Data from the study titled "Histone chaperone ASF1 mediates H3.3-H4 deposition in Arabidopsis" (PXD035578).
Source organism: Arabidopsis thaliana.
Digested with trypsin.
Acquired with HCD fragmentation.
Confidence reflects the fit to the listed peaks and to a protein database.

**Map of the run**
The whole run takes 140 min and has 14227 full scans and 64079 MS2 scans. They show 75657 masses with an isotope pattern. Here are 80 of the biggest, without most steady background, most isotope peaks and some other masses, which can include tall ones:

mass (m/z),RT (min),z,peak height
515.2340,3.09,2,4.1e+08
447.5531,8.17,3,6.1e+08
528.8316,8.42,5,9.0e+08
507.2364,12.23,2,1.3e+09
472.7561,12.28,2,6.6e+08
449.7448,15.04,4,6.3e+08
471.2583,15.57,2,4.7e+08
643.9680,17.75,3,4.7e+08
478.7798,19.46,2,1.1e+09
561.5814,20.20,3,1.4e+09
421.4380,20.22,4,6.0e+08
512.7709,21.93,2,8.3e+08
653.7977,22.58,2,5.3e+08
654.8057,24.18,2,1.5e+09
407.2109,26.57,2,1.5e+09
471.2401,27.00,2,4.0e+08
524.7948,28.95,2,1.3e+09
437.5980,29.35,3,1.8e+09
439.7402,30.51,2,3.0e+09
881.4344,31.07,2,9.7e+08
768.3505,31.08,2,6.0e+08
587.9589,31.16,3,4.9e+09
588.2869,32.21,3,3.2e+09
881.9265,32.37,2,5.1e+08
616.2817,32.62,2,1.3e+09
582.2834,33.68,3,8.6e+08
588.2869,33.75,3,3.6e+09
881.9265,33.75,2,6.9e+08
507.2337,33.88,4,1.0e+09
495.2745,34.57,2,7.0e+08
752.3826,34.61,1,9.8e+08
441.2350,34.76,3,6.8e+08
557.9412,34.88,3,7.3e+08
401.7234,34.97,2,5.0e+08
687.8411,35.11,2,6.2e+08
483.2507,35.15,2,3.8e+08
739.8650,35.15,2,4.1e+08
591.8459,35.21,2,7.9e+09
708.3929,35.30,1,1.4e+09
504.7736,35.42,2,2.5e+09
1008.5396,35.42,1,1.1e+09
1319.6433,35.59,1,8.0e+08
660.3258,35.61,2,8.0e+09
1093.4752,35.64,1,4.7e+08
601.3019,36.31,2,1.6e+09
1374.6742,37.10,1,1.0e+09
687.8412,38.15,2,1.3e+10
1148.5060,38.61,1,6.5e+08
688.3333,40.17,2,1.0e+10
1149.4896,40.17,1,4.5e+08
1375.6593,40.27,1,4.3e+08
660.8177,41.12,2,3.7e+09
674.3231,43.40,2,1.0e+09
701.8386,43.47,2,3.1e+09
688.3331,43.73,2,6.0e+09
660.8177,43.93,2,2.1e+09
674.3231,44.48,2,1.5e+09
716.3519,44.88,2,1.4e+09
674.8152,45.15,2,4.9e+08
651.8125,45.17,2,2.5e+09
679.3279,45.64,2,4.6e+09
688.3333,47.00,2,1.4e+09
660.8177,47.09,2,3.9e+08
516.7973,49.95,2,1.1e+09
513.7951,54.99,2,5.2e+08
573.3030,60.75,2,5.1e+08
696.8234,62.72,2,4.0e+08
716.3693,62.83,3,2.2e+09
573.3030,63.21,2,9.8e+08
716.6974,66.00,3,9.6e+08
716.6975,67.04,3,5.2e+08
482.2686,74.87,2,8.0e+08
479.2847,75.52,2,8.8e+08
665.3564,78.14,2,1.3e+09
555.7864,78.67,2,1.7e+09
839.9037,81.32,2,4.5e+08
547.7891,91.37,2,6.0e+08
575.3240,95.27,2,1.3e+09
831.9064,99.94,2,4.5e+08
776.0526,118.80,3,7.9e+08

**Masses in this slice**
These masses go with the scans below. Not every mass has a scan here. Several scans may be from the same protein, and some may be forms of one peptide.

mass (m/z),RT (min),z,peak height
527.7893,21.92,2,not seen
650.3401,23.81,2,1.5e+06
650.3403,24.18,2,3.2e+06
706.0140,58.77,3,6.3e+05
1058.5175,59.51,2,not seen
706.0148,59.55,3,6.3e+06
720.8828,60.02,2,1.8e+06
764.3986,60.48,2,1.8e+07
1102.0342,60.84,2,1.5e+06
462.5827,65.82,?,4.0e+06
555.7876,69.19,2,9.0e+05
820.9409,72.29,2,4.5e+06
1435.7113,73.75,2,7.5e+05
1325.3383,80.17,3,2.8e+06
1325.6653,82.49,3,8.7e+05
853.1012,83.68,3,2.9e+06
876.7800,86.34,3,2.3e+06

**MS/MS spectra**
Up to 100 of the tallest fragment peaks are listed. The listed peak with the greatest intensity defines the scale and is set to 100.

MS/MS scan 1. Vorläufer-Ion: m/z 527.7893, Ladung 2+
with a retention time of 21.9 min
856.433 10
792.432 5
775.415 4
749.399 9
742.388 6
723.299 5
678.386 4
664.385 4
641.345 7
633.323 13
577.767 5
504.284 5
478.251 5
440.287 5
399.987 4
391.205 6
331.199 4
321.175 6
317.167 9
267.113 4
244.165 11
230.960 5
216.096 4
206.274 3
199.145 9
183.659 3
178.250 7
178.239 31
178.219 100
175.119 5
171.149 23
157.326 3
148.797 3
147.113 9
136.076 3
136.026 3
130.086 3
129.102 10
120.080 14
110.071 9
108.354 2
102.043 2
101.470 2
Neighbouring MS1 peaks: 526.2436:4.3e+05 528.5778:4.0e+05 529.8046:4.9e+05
Leading candidate: VVNTHLM(+15.99)PK 0.99
Source protein: Is a member of the PF|00364 Biotin-requiring enzymes family (BLP1, Q8VZ68)
Identified fragments:
* 147.11 = y1
* 244.17 = y2
* 391.21 = y3
* 504.28 = y4
* 641.35 = y5
* 321.18 = y5 2+
* 742.39 = y6
* 856.43 = y7
* 478.25 = y8 2+
* 199.15 = b2
* 664.39 = b6
* 129.10 = y1-H2O
* 130.09 = y1-NH3
* 440.29 = y4-CH4SO
* 792.43 = y7-CH4SO
* 171.15 = a2
* 110.07 = imm(H)

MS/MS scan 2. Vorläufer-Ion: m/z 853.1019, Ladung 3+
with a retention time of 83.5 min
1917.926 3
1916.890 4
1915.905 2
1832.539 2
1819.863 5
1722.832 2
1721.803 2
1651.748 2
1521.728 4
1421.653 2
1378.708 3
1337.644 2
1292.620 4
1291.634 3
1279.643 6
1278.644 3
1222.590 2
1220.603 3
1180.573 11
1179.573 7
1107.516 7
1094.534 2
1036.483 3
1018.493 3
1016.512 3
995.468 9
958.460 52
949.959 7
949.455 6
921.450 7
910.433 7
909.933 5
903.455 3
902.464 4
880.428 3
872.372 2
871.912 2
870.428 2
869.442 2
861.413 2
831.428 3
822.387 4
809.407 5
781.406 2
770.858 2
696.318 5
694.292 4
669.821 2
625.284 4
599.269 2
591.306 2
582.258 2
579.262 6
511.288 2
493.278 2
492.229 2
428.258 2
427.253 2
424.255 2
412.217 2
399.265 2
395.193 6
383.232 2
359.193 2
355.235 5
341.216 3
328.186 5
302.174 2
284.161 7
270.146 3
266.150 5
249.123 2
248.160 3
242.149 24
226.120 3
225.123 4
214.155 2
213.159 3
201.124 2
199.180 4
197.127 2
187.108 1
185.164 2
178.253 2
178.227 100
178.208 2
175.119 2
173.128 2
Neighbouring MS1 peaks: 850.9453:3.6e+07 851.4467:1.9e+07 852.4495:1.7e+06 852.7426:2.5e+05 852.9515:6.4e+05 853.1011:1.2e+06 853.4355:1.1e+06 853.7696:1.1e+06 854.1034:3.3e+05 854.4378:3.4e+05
Leading candidate: IQLSTVPPAETEAIADVKDSDETK 0.99
Source protein: Is a member of the PF|00364 Biotin-requiring enzymes family (BLP1, Q8VZ68)
Identified fragments:
* 248.16 = y2
* 492.23 = y4
* 579.26 = y5
* 694.29 = y6
* 822.39 = y7
* 921.45 = y8
* 1036.48 = y9
* 1107.52 = y10
* 1220.60 = y11
* 1291.63 = y12
* 1521.73 = y14
* 1721.80 = y16
* 861.41 = y16 2+
* 909.93 = y17 2+
* 1915.91 = y18
* 958.46 = y18 2+
* 1222.59 = y23 2+
* 242.15 = b2
* 355.24 = b3
* 359.19 = y3-H2O
* 903.46 = y8-H2O
* 949.46 = y18-H2O 2+
* 949.96 = y18-NH3 2+
* 225.12 = b2-NH3
* 424.26 = b4-H2O
* 214.16 = a2
* 266.15 = internal PPA
* 395.19 = internal PPAE
* 599.27 = internal PAETEA
* 625.28 = internal PPAETE
* 910.43 = y17 2+ isotope

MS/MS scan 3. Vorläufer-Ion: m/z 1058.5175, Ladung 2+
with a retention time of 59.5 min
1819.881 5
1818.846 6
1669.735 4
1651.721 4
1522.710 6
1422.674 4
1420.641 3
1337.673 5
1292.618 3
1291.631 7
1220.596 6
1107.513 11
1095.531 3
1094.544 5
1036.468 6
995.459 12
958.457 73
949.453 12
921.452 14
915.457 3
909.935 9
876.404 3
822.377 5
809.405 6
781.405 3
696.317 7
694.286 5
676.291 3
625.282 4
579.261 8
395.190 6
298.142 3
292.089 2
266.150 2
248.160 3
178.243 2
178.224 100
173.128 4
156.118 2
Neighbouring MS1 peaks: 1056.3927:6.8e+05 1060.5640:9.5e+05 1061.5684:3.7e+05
Relative to scan 2, the neutral mass is about 441.26 Da lighter. Shared peaks include scan 2's y7, y8, y9, y10, y11, y12, y17 2+ and y18 2+.
Leading candidate: TVPPAETEAIADVKDSDETK 0.99
Source protein: Is a member of the PF|00364 Biotin-requiring enzymes family (BLP1, Q8VZ68)
Identified fragments:
* 248.16 = y2
* 579.26 = y5
* 694.29 = y6
* 822.38 = y7
* 921.45 = y8
* 1036.47 = y9
* 1107.51 = y10
* 1220.60 = y11
* 1291.63 = y12
* 1818.85 = y17
* 909.94 = y17 2+
* 958.46 = y18 2+
* 949.45 = y18-H2O 2+
* 173.13 = a2
* 266.15 = internal PPA
* 395.19 = internal PPAE
* 625.28 = internal PPAETE

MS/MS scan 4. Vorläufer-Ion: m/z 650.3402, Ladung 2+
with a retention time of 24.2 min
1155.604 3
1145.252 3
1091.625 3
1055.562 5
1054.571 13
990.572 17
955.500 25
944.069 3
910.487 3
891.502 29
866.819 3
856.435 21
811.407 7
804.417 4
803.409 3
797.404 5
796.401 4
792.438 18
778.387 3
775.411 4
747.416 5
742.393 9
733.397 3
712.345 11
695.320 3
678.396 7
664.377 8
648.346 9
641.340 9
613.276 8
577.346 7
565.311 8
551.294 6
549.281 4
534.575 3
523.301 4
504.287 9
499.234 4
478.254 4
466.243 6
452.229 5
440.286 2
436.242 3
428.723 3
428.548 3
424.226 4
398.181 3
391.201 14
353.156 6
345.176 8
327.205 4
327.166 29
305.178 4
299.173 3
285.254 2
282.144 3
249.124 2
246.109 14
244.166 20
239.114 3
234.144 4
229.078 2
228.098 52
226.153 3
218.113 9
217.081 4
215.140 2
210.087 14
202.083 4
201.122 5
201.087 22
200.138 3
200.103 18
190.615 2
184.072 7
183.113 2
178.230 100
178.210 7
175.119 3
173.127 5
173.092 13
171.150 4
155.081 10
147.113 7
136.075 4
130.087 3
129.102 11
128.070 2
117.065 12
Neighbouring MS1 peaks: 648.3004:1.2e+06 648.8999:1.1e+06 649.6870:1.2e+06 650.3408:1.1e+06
Relative to scan 1, this peptide measures about 245.10 Da heavier. Recurring here: scan 1's y1, y2, y3, y4, y5, y6, y7 and y8 2+.
Leading candidate: (+57.02)-STVVNTHLM(+15.99)PK 0.85
Source protein: Is a member of the PF|00364 Biotin-requiring enzymes family (BLP1, Q8VZ68)
Identified fragments:
* 147.11 = y1
* 244.17 = y2
* 391.20 = y3
* 504.29 = y4
* 641.34 = y5
* 742.39 = y6
* 856.44 = y7
* 428.72 = y7 2+
* 955.50 = y8
* 478.25 = y8 2+
* 1054.57 = y9
* 1155.60 = y10
* 246.11 = b2
* 345.18 = b3
* 796.40 = b7
* 129.10 = y1-H2O
* 130.09 = y1-NH3
* 226.15 = y2-H2O
* 327.21 = y3-CH4SO
* 440.29 = y4-CH4SO
* 577.35 = y5-CH4SO
* 678.40 = y6-CH4SO
* 792.44 = y7-CH4SO
* 891.50 = y8-CH4SO
* 990.57 = y9-CH4SO
* 1091.63 = y10-CH4SO
* 228.10 = b2-H2O
* 327.17 = b3-H2O
* 778.39 = b7-H2O
* 117.07 = a1
* 218.11 = a2
* 353.16 = internal NTH
* 466.24 = internal NTHL
* 499.23 = internal THLM(+15.99)

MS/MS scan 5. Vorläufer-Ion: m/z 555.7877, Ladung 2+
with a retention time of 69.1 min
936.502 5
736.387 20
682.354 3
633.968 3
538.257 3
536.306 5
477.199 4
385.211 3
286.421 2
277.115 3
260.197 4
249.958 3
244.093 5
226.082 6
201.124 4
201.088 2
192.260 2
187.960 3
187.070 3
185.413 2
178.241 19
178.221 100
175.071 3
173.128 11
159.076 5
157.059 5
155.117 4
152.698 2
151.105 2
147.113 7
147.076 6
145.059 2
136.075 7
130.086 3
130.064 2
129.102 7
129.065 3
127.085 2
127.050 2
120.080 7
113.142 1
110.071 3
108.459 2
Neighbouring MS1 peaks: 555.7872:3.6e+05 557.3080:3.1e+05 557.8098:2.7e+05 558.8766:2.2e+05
Leading candidate: SSSIAEFELK 0.99
Source protein: Is a member of the PF|00364 Biotin-requiring enzymes family (BLP1, Q8VZ68)
Identified fragments:
* 147.11 = y1
* 260.20 = y2
* 536.31 = y4
* 736.39 = y6
* 936.50 = y8
* 175.07 = b2
* 129.10 = y1-H2O
* 130.09 = y1-NH3
* 157.06 = b2-H2O
* 244.09 = b3-H2O
* 147.08 = a2
* 477.20 = internal AEFE
* 120.08 = imm(F)

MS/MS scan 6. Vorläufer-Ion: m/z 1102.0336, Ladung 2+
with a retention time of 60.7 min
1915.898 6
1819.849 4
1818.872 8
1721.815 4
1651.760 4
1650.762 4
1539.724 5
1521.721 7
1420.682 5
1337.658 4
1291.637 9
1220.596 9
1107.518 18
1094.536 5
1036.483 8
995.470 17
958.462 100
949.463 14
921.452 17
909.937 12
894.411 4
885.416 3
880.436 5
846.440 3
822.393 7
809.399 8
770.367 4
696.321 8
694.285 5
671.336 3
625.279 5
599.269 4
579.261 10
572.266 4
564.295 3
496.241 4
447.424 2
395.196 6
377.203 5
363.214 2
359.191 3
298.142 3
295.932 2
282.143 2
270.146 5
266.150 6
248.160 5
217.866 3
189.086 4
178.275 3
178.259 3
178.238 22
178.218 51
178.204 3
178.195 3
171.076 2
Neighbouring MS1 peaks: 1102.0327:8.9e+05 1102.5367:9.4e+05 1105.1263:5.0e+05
Against scan 3, this peptide measures about 87.03 Da heavier. The peaks in common include that scan's y8, y9, y10, y11, y12, y17, y17 2+ and y18 2+.
Leading candidate: STVPPAETEAIADVKDSDETK 0.99
Source protein: Is a member of the PF|00364 Biotin-requiring enzymes family (BLP1, Q8VZ68)
Identified fragments:
* 248.16 = y2
* 377.20 = y3
* 579.26 = y5
* 694.29 = y6
* 822.39 = y7
* 921.45 = y8
* 1036.48 = y9
* 1107.52 = y10
* 1220.60 = y11
* 1291.64 = y12
* 1420.68 = y13
* 1521.72 = y14
* 1650.76 = y15
* 1721.82 = y16
* 1818.87 = y17
* 909.94 = y17 2+
* 1915.90 = y18
* 958.46 = y18 2+
* 189.09 = b2
* 359.19 = y3-H2O
* 949.46 = y18-H2O 2+
* 171.08 = b2-H2O
* 270.15 = b3-H2O
* 894.41 = b9-H2O
* 266.15 = internal PPA
* 298.14 = internal PAE
* 395.20 = internal PPAE
* 496.24 = internal PPAET
* 599.27 = internal PAETEA
* 625.28 = internal PPAETE
* 1651.76 = y15 isotope

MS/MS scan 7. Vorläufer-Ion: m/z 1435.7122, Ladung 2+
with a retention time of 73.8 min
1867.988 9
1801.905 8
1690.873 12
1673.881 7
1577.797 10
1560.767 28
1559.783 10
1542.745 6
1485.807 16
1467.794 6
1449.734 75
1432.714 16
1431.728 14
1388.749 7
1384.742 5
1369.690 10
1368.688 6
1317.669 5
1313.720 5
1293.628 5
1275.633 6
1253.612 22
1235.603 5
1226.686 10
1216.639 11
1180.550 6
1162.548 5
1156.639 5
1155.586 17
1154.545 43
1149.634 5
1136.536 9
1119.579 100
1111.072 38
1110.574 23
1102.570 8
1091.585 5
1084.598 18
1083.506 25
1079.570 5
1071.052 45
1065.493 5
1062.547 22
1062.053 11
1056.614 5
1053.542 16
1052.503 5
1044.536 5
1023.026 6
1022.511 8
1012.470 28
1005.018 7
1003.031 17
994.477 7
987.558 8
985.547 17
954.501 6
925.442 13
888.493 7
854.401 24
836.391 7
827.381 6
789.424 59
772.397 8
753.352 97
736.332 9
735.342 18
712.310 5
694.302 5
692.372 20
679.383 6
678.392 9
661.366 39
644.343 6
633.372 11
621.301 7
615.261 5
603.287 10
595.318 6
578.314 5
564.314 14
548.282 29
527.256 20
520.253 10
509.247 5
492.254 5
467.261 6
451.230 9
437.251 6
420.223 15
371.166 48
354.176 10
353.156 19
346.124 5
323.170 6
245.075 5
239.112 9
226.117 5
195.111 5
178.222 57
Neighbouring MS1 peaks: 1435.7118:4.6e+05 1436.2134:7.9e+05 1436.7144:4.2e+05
Leading candidate: LTDESSPPPQQIQPVVAASATPEGVHTN 0.99
Source protein: Is a member of the PF|00364 Biotin-requiring enzymes family (BLP1, Q8VZ68)
Identified fragments:
* 371.17 = y3
* 527.26 = y5
* 753.35 = y7
* 854.40 = y8
* 925.44 = y9
* 1012.47 = y10
* 1083.51 = y11
* 1154.55 = y12
* 1253.61 = y13
* 1449.73 = y15
* 1577.80 = y16
* 1690.87 = y17
* 1071.05 = y21 2+
* 1119.58 = y22 2+
* 827.38 = b8
* 1180.55 = b11
* 1293.63 = b12
* 1369.69 = b27 2+
* 353.16 = y3-H2O
* 509.25 = y5-H2O
* 735.34 = y7-H2O
* 736.33 = y7-NH3
* 836.39 = y8-H2O
* 1065.49 = y11-H2O
* 1136.54 = y12-H2O
* 1235.60 = y13-H2O
* 1431.73 = y15-H2O
* 1432.71 = y15-NH3
* 1559.78 = y16-H2O
* 1560.77 = y16-NH3
* 1801.91 = y18-NH3
* 1062.05 = y21-H2O 2+
* 1062.55 = y21-NH3 2+
* 1110.57 = y22-H2O 2+
* 1111.07 = y22-NH3 2+
* 615.26 = b6-H2O
* 712.31 = b7-H2O
* 1162.55 = b11-H2O
* 1275.63 = b12-H2O
* 195.11 = internal PP
* 226.12 = internal PQ
* 239.11 = internal HT
* 245.08 = internal DE
* 323.17 = internal PPQ
* 346.12 = internal TDE
* 354.18 = internal PQQ
* 420.22 = internal PPPQ
* 451.23 = internal PPQQ
* 467.26 = internal PQQI
* 520.25 = internal PEGVH
* 548.28 = internal PPPQQ
* 564.31 = internal PPQQI
* 595.32 = internal PQQIQ
* 621.30 = internal PEGVHT
* 661.37 = internal PPPQQI
* 692.37 = internal PPQQIQ

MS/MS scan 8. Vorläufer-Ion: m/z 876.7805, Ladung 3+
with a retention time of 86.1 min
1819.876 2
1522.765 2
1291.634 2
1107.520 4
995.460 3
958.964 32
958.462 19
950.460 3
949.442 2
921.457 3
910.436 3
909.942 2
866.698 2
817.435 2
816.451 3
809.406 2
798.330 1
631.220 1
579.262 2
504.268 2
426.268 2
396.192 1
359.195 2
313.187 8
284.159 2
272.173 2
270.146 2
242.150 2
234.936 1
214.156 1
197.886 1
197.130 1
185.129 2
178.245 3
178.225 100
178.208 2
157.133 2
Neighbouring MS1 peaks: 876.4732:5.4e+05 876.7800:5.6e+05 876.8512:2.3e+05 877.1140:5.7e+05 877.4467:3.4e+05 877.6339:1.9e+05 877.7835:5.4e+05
Against scan 2, this peptide measures about 71.04 Da heavier. The peaks in common include that scan's y5, y8, y10, y12, y17 2+ and y18 2+. Shifted by that mass: scan 2's b2 to 313.19 (b3 here), b3 to 426.27 (b4 here).
Leading candidate: AIQLSTVPPAETEAIADVKDSDETK 0.90
Source protein: Is a member of the PF|00364 Biotin-requiring enzymes family (BLP1, Q8VZ68)
Identified fragments:
* 579.26 = y5
* 921.46 = y8
* 1107.52 = y10
* 1291.63 = y12
* 909.94 = y17 2+
* 958.46 = y18 2+
* 185.13 = b2
* 313.19 = b3
* 426.27 = b4
* 359.20 = y3-H2O
* 157.13 = a2
* 910.44 = y17 2+ isotope
* 958.96 = y18 2+ isotope

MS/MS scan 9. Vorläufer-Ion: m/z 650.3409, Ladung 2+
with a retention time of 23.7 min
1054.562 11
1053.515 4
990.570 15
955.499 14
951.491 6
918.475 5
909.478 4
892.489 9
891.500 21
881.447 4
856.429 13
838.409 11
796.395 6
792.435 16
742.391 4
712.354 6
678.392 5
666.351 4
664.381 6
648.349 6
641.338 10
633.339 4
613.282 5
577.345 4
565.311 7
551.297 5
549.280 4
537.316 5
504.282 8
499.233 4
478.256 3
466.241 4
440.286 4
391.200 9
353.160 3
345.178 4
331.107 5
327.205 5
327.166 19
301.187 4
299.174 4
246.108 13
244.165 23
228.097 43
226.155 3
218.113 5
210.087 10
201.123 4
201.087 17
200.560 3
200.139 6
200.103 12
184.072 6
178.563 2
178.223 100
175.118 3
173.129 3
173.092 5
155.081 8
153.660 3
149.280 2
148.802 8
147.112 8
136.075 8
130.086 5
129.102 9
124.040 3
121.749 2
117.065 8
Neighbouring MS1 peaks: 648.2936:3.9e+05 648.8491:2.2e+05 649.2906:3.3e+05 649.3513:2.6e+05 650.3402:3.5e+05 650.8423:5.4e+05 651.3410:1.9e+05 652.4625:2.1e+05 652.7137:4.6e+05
Same precursor as scan 4 and at about the same time. The peaks in common include scan 4's y3, y4, y5, y6, y7, y8, y8 2+ and y9.
Leading candidate: (+57.02)-STVVNTHLM(+15.99)PK 0.70
Source protein: Is a member of the PF|00364 Biotin-requiring enzymes family (BLP1, Q8VZ68), if the peptide is right
Identified fragments:
* 147.11 = y1
* 244.17 = y2
* 391.20 = y3
* 504.28 = y4
* 641.34 = y5
* 742.39 = y6
* 856.43 = y7
* 955.50 = y8
* 478.26 = y8 2+
* 1054.56 = y9
* 246.11 = b2
* 345.18 = b3
* 796.40 = b7
* 909.48 = b8
* 129.10 = y1-H2O
* 130.09 = y1-NH3
* 226.16 = y2-H2O
* 327.21 = y3-CH4SO
* 440.29 = y4-CH4SO
* 577.35 = y5-CH4SO
* 678.39 = y6-CH4SO
* 792.44 = y7-CH4SO
* 838.41 = y7-H2O
* 891.50 = y8-CH4SO
* 990.57 = y9-CH4SO
* 228.10 = b2-H2O
* 327.17 = b3-H2O
* 117.07 = a1
* 218.11 = a2
* 466.24 = internal NTHL
* 499.23 = internal THLM(+15.99)

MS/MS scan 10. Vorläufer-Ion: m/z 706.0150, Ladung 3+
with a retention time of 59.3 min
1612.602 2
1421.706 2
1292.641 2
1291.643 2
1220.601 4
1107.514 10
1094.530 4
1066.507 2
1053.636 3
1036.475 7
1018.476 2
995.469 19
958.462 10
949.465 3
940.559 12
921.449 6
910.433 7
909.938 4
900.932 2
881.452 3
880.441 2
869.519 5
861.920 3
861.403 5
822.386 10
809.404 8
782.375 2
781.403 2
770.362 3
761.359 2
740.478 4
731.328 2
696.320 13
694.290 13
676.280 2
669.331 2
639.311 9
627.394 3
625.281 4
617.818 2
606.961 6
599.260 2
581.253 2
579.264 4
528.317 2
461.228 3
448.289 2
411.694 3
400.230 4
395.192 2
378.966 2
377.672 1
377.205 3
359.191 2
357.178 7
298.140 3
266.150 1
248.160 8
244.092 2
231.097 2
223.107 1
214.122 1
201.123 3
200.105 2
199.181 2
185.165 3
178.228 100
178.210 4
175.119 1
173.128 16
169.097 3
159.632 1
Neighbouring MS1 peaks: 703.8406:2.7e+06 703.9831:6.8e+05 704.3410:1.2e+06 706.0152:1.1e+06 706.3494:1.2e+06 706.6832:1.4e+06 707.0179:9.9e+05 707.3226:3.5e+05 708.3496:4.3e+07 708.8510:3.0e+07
The same neutral mass as scan 3, in a different charge state and at about the same time. Recurring here: that scan's y7, y8, y9, y10, y11, y12, y17 2+ and y18 2+.
Leading candidate: TVPPAETEAIADVKDSDETK 0.99
Source protein: Is a member of the PF|00364 Biotin-requiring enzymes family (BLP1, Q8VZ68)
Identified fragments:
* 248.16 = y2
* 377.21 = y3
* 579.26 = y5
* 694.29 = y6
* 822.39 = y7
* 411.69 = y7 2+
* 921.45 = y8
* 461.23 = y8 2+
* 1036.48 = y9
* 1107.51 = y10
* 1220.60 = y11
* 1291.64 = y12
* 761.36 = y14 2+
* 861.40 = y16 2+
* 909.94 = y17 2+
* 606.96 = y17 3+
* 958.46 = y18 2+
* 639.31 = y18 3+
* 201.12 = b2
* 359.19 = y3-H2O
* 676.28 = y6-H2O
* 1018.48 = y9-H2O
* 900.93 = y17-H2O 2+
* 949.47 = y18-H2O 2+
* 861.92 = b17-NH3 2+
* 173.13 = a2
* 266.15 = internal PPA
* 298.14 = internal PAE
* 395.19 = internal PPAE
* 625.28 = internal PPAETE
* 910.43 = y17 2+ isotope
* 1292.64 = y12 isotope

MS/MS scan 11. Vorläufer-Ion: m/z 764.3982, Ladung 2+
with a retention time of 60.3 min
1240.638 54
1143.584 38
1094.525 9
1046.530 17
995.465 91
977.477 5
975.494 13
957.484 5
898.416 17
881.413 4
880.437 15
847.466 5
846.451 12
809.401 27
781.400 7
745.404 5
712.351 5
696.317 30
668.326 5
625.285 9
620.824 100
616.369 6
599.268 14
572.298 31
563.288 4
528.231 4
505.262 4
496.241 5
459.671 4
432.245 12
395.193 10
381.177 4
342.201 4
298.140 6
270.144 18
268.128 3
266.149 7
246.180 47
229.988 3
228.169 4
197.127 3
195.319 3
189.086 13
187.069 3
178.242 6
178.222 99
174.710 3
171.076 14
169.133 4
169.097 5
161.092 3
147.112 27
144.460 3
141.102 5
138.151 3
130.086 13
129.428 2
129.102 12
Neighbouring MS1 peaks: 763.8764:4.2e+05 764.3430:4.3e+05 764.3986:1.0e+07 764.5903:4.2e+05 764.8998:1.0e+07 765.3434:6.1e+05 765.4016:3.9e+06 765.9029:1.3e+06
Relative to scan 6, this peptide measures about 675.27 Da lighter. Recurring here: that scan's b2. Shifted by that mass: that scan's y8 to 246.18 (y2 here), y10 to 432.25 (y4 here), y12 to 616.37 (y6 here), y13 to 745.40 (y7 here), y14 to 846.45 (y8 here).
Leading candidate: STVPPAETEAIADVK 0.99
Source protein: Is a member of the PF|00364 Biotin-requiring enzymes family (BLP1, Q8VZ68)
Identified fragments:
* 147.11 = y1
* 246.18 = y2
* 432.25 = y4
* 616.37 = y6
* 745.40 = y7
* 846.45 = y8
* 975.49 = y9
* 1046.53 = y10
* 1143.58 = y11
* 572.30 = y11 2+
* 1240.64 = y12
* 620.82 = y12 2+
* 189.09 = b2
* 129.10 = y1-H2O
* 130.09 = y1-NH3
* 228.17 = y2-H2O
* 957.48 = y9-H2O
* 563.29 = y11-H2O 2+
* 171.08 = b2-H2O
* 270.14 = b3-H2O
* 161.09 = a2
* 141.10 = internal PA-CO
* 169.10 = internal PA
* 169.13 = internal VP-CO
* 187.07 = internal AD
* 197.13 = internal VP
* 266.15 = internal PPA
* 298.14 = internal PAE
* 395.19 = internal PPAE
* 496.24 = internal PPAET
* 528.23 = internal PAETE
* 599.27 = internal PAETEA
* 625.29 = internal PPAETE

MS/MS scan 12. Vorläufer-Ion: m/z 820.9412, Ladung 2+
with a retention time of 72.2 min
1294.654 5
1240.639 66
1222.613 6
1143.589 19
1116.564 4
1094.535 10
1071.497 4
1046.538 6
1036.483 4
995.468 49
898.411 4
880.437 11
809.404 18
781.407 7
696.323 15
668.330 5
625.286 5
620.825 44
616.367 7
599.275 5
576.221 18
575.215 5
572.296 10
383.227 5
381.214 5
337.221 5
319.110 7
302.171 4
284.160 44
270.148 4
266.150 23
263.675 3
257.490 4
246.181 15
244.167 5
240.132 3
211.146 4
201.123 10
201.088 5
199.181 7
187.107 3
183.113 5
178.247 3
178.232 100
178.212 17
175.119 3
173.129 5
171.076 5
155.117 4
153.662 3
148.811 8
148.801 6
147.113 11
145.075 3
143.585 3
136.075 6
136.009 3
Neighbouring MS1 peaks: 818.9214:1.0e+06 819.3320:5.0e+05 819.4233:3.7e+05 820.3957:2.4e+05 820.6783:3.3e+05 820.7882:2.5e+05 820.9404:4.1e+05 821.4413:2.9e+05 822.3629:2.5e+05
Compared with scan 11, this peptide measures about 113.09 Da heavier. Shared peaks include scan 11's y1, y2, y6, y10, y11, y11 2+, y12 and y12 2+. Shifted by that mass: that scan's b2 to 302.17 (b3 here).
Leading candidate: LSTVPPAETEAIADVK 0.99
Source protein: Is a member of the PF|00364 Biotin-requiring enzymes family (BLP1, Q8VZ68)
Identified fragments:
* 147.11 = y1
* 246.18 = y2
* 616.37 = y6
* 1046.54 = y10
* 1143.59 = y11
* 572.30 = y11 2+
* 1240.64 = y12
* 620.83 = y12 2+
* 201.12 = b2
* 302.17 = b3
* 183.11 = b2-H2O
* 284.16 = b3-H2O
* 383.23 = b4-H2O
* 173.13 = a2
* 266.15 = internal PPA
* 625.29 = internal PPAETE

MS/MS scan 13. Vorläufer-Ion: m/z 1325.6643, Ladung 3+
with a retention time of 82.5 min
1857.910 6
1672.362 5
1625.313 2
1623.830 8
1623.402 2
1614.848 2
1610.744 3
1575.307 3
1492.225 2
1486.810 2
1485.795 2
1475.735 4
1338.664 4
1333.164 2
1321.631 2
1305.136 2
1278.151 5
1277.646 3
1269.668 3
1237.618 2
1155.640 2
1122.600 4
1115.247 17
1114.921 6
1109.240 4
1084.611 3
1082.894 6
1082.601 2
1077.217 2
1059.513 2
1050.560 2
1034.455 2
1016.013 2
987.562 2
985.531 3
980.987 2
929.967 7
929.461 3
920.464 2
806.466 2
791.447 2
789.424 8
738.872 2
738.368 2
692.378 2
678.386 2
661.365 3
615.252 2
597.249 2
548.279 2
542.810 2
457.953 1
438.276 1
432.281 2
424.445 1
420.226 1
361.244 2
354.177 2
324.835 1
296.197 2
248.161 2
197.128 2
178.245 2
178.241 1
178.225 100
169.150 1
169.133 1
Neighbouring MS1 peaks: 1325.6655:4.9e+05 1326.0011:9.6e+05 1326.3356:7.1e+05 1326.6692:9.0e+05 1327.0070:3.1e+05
Leading candidate: LTDESSPPPQQIQPVVAASATPEGVHTN(+0.98)GSATSSSLAITK 0.90
Source protein: Is a member of the PF|00364 Biotin-requiring enzymes family (BLP1, Q8VZ68)
Identified fragments:
* 248.16 = y2
* 361.24 = y3
* 432.28 = y4
* 806.47 = y8
* 1122.60 = y12
* 1237.62 = y13
* 1338.66 = y14
* 1475.74 = y15
* 738.37 = y15 2+
* 1857.91 = y19
* 929.46 = y19 2+
* 1277.65 = y27 2+
* 789.42 = y8-NH3
* 1321.63 = y14-NH3
* 920.46 = y19-H2O 2+
* 1333.16 = y28-NH3 2+
* 197.13 = b2-H2O
* 615.25 = b6-H2O
* 738.87 = y15 2+ isotope
* 1278.15 = y27 2+ isotope

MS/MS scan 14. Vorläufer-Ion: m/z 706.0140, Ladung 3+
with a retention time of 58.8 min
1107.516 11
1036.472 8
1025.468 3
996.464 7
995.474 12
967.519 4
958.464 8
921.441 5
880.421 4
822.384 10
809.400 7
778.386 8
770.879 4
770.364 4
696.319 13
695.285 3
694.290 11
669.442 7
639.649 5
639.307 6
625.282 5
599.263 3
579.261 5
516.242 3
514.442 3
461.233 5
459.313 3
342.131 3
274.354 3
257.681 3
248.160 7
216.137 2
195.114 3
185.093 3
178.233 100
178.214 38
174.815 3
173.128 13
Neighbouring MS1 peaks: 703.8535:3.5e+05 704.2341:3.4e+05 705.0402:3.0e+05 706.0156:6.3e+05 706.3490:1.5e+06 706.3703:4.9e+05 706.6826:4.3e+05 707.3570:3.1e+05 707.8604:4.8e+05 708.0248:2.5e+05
Same neutral mass as scan 3, in a different charge state. The peaks in common include scan 3's y2, y5, y6, y7, y8, y9, y10 and y18 2+.
Leading candidate: TVPPAETEAIADVKDSDETK 0.90
Source protein: Is a member of the PF|00364 Biotin-requiring enzymes family (BLP1, Q8VZ68)
Identified fragments:
* 248.16 = y2
* 579.26 = y5
* 694.29 = y6
* 822.38 = y7
* 921.44 = y8
* 461.23 = y8 2+
* 1036.47 = y9
* 1107.52 = y10
* 958.46 = y18 2+
* 639.31 = y18 3+
* 173.13 = a2
* 599.26 = internal PAETEA
* 625.28 = internal PPAETE

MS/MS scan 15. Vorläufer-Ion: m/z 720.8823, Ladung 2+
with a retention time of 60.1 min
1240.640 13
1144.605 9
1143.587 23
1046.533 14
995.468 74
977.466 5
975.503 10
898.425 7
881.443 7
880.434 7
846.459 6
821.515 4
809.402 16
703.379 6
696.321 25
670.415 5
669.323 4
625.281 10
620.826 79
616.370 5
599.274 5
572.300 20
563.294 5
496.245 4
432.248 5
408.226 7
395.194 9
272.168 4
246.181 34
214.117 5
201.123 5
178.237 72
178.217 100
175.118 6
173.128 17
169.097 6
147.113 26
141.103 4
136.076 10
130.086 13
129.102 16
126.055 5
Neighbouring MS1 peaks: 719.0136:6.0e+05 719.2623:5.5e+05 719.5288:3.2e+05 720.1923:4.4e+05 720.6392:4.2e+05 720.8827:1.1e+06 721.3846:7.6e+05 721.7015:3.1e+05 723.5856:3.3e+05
Compared with scan 11, the neutral mass is about 87.03 Da lighter. Recurring here: that scan's y6, y8, y9, y10, y11, y11 2+, y12 and y12 2+.
Leading candidate: TVPPAETEAIADVK 0.99
Source protein: Is a member of the PF|00364 Biotin-requiring enzymes family (BLP1, Q8VZ68)
Identified fragments:
* 147.11 = y1
* 246.18 = y2
* 432.25 = y4
* 616.37 = y6
* 846.46 = y8
* 975.50 = y9
* 1046.53 = y10
* 1143.59 = y11
* 572.30 = y11 2+
* 1240.64 = y12
* 620.83 = y12 2+
* 201.12 = b2
* 129.10 = y1-H2O
* 130.09 = y1-NH3
* 563.29 = y11-H2O 2+
* 173.13 = a2
* 395.19 = internal PPAE
* 625.28 = internal PPAETE

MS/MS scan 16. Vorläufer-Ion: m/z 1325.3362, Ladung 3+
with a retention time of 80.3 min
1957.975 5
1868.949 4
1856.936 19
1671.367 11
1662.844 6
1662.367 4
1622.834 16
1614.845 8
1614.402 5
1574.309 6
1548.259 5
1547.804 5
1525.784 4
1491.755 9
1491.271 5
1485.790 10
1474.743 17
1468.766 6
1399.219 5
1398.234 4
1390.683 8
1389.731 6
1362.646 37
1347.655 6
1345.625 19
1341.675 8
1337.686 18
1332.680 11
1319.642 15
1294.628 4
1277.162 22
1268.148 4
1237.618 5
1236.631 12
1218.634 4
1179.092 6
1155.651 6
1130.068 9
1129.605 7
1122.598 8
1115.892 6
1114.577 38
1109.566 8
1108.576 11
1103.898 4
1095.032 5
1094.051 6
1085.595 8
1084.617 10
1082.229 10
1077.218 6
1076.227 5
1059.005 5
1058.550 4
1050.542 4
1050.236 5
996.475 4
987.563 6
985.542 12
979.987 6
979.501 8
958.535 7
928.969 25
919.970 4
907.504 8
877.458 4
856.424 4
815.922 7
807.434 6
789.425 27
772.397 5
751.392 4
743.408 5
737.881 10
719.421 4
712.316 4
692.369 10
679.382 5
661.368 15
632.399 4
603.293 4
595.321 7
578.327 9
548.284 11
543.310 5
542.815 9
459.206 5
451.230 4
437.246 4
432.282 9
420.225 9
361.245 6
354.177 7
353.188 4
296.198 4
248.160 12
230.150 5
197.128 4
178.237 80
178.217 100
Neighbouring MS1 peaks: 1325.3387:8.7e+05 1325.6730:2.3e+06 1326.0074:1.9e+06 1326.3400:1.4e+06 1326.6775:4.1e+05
Compared with scan 13, this peptide measures about 0.98 Da lighter. Recurring here: that scan's y2, y3, y4 and y12. Shifted by that mass, divided by the ion's charge: scan 13's y13 to 1236.63, y14 to 1337.69, y15 to 1474.74, y15 2+ to 737.88, y19 to 1856.94.
Leading candidate: LTDESSPPPQQIQPVVAASATPEGVHTNGSATSSSLAITK 0.99
Source protein: Is a member of the PF|00364 Biotin-requiring enzymes family (BLP1, Q8VZ68)
Identified fragments:
* 248.16 = y2
* 361.25 = y3
* 432.28 = y4
* 632.40 = y6
* 719.42 = y7
* 907.50 = y9
* 1122.60 = y12
* 1236.63 = y13
* 1337.69 = y14
* 1474.74 = y15
* 737.88 = y15 2+
* 815.92 = y17 2+
* 1856.94 = y19
* 928.97 = y19 2+
* 1957.98 = y20
* 979.50 = y20 2+
* 1058.55 = y22 2+
* 1094.05 = y23 2+
* 1179.09 = y25 2+
* 1277.16 = y27 2+
* 1525.78 = y31 2+
* 1574.31 = y32 2+
* 1622.83 = y33 2+
* 1671.37 = y34 2+
* 459.21 = b4
* 230.15 = y2-H2O
* 789.43 = y8-NH3
* 1218.63 = y13-H2O
* 919.97 = y19-H2O 2+
* 1268.15 = y27-H2O 2+
* 1332.68 = y28-NH3 2+
* 1662.37 = y34-H2O 2+
* 1662.84 = y34-NH3 2+
* 197.13 = b2-H2O
* 712.32 = b7-H2O
* 1319.64 = precursor-NH3 3+
* 296.20 = internal PVV
* 354.18 = internal PQQ
* 420.23 = internal PPPQ
* 451.23 = internal PPQQ
* 548.28 = internal PPPQQ
* 595.32 = internal PQQIQ
* 661.37 = internal PPPQQI
* 692.37 = internal PPQQIQ

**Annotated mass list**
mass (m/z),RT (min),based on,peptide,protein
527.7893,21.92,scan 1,VVNTHLM(+15.99)PK,BLP1
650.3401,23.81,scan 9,(+57.02)-STVVNTHLM(+15.99)PK (uncertain),"BLP1, if the peptide is right"
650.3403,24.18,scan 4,(+57.02)-STVVNTHLM(+15.99)PK,BLP1
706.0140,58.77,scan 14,TVPPAETEAIADVKDSDETK,BLP1
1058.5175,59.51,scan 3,TVPPAETEAIADVKDSDETK,BLP1
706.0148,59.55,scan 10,TVPPAETEAIADVKDSDETK,BLP1
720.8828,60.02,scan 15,TVPPAETEAIADVK,BLP1
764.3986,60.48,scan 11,STVPPAETEAIADVK,BLP1
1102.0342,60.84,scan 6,STVPPAETEAIADVKDSDETK,BLP1
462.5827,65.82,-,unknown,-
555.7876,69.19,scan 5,SSSIAEFELK,BLP1
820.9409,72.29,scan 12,LSTVPPAETEAIADVK,BLP1
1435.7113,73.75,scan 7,LTDESSPPPQQIQPVVAASATPEGVHTN,BLP1
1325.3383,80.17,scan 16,LTDESSPPPQQIQPVVAASATPEGVHTNGSATSSSLAITK,BLP1
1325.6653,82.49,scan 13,LTDESSPPPQQIQPVVAASATPEGVHTN(+0.98)GSATSSSLAITK,BLP1
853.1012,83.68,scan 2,IQLSTVPPAETEAIADVKDSDETK,BLP1
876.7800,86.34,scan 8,AIQLSTVPPAETEAIADVKDSDETK,BLP1

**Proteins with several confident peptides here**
- Scans 1, 2, 3, 4, 5, 6, 7, 8, 10, 11, 12, 13, 14, 15 and 16: 12 peptides of Is a member of the PF|00364 Biotin-requiring enzymes family (BLP1, Q8VZ68). These scans cover residues 55-90, 104-113 and 125-164 of its 274 residues. Scan 9 may belong here too.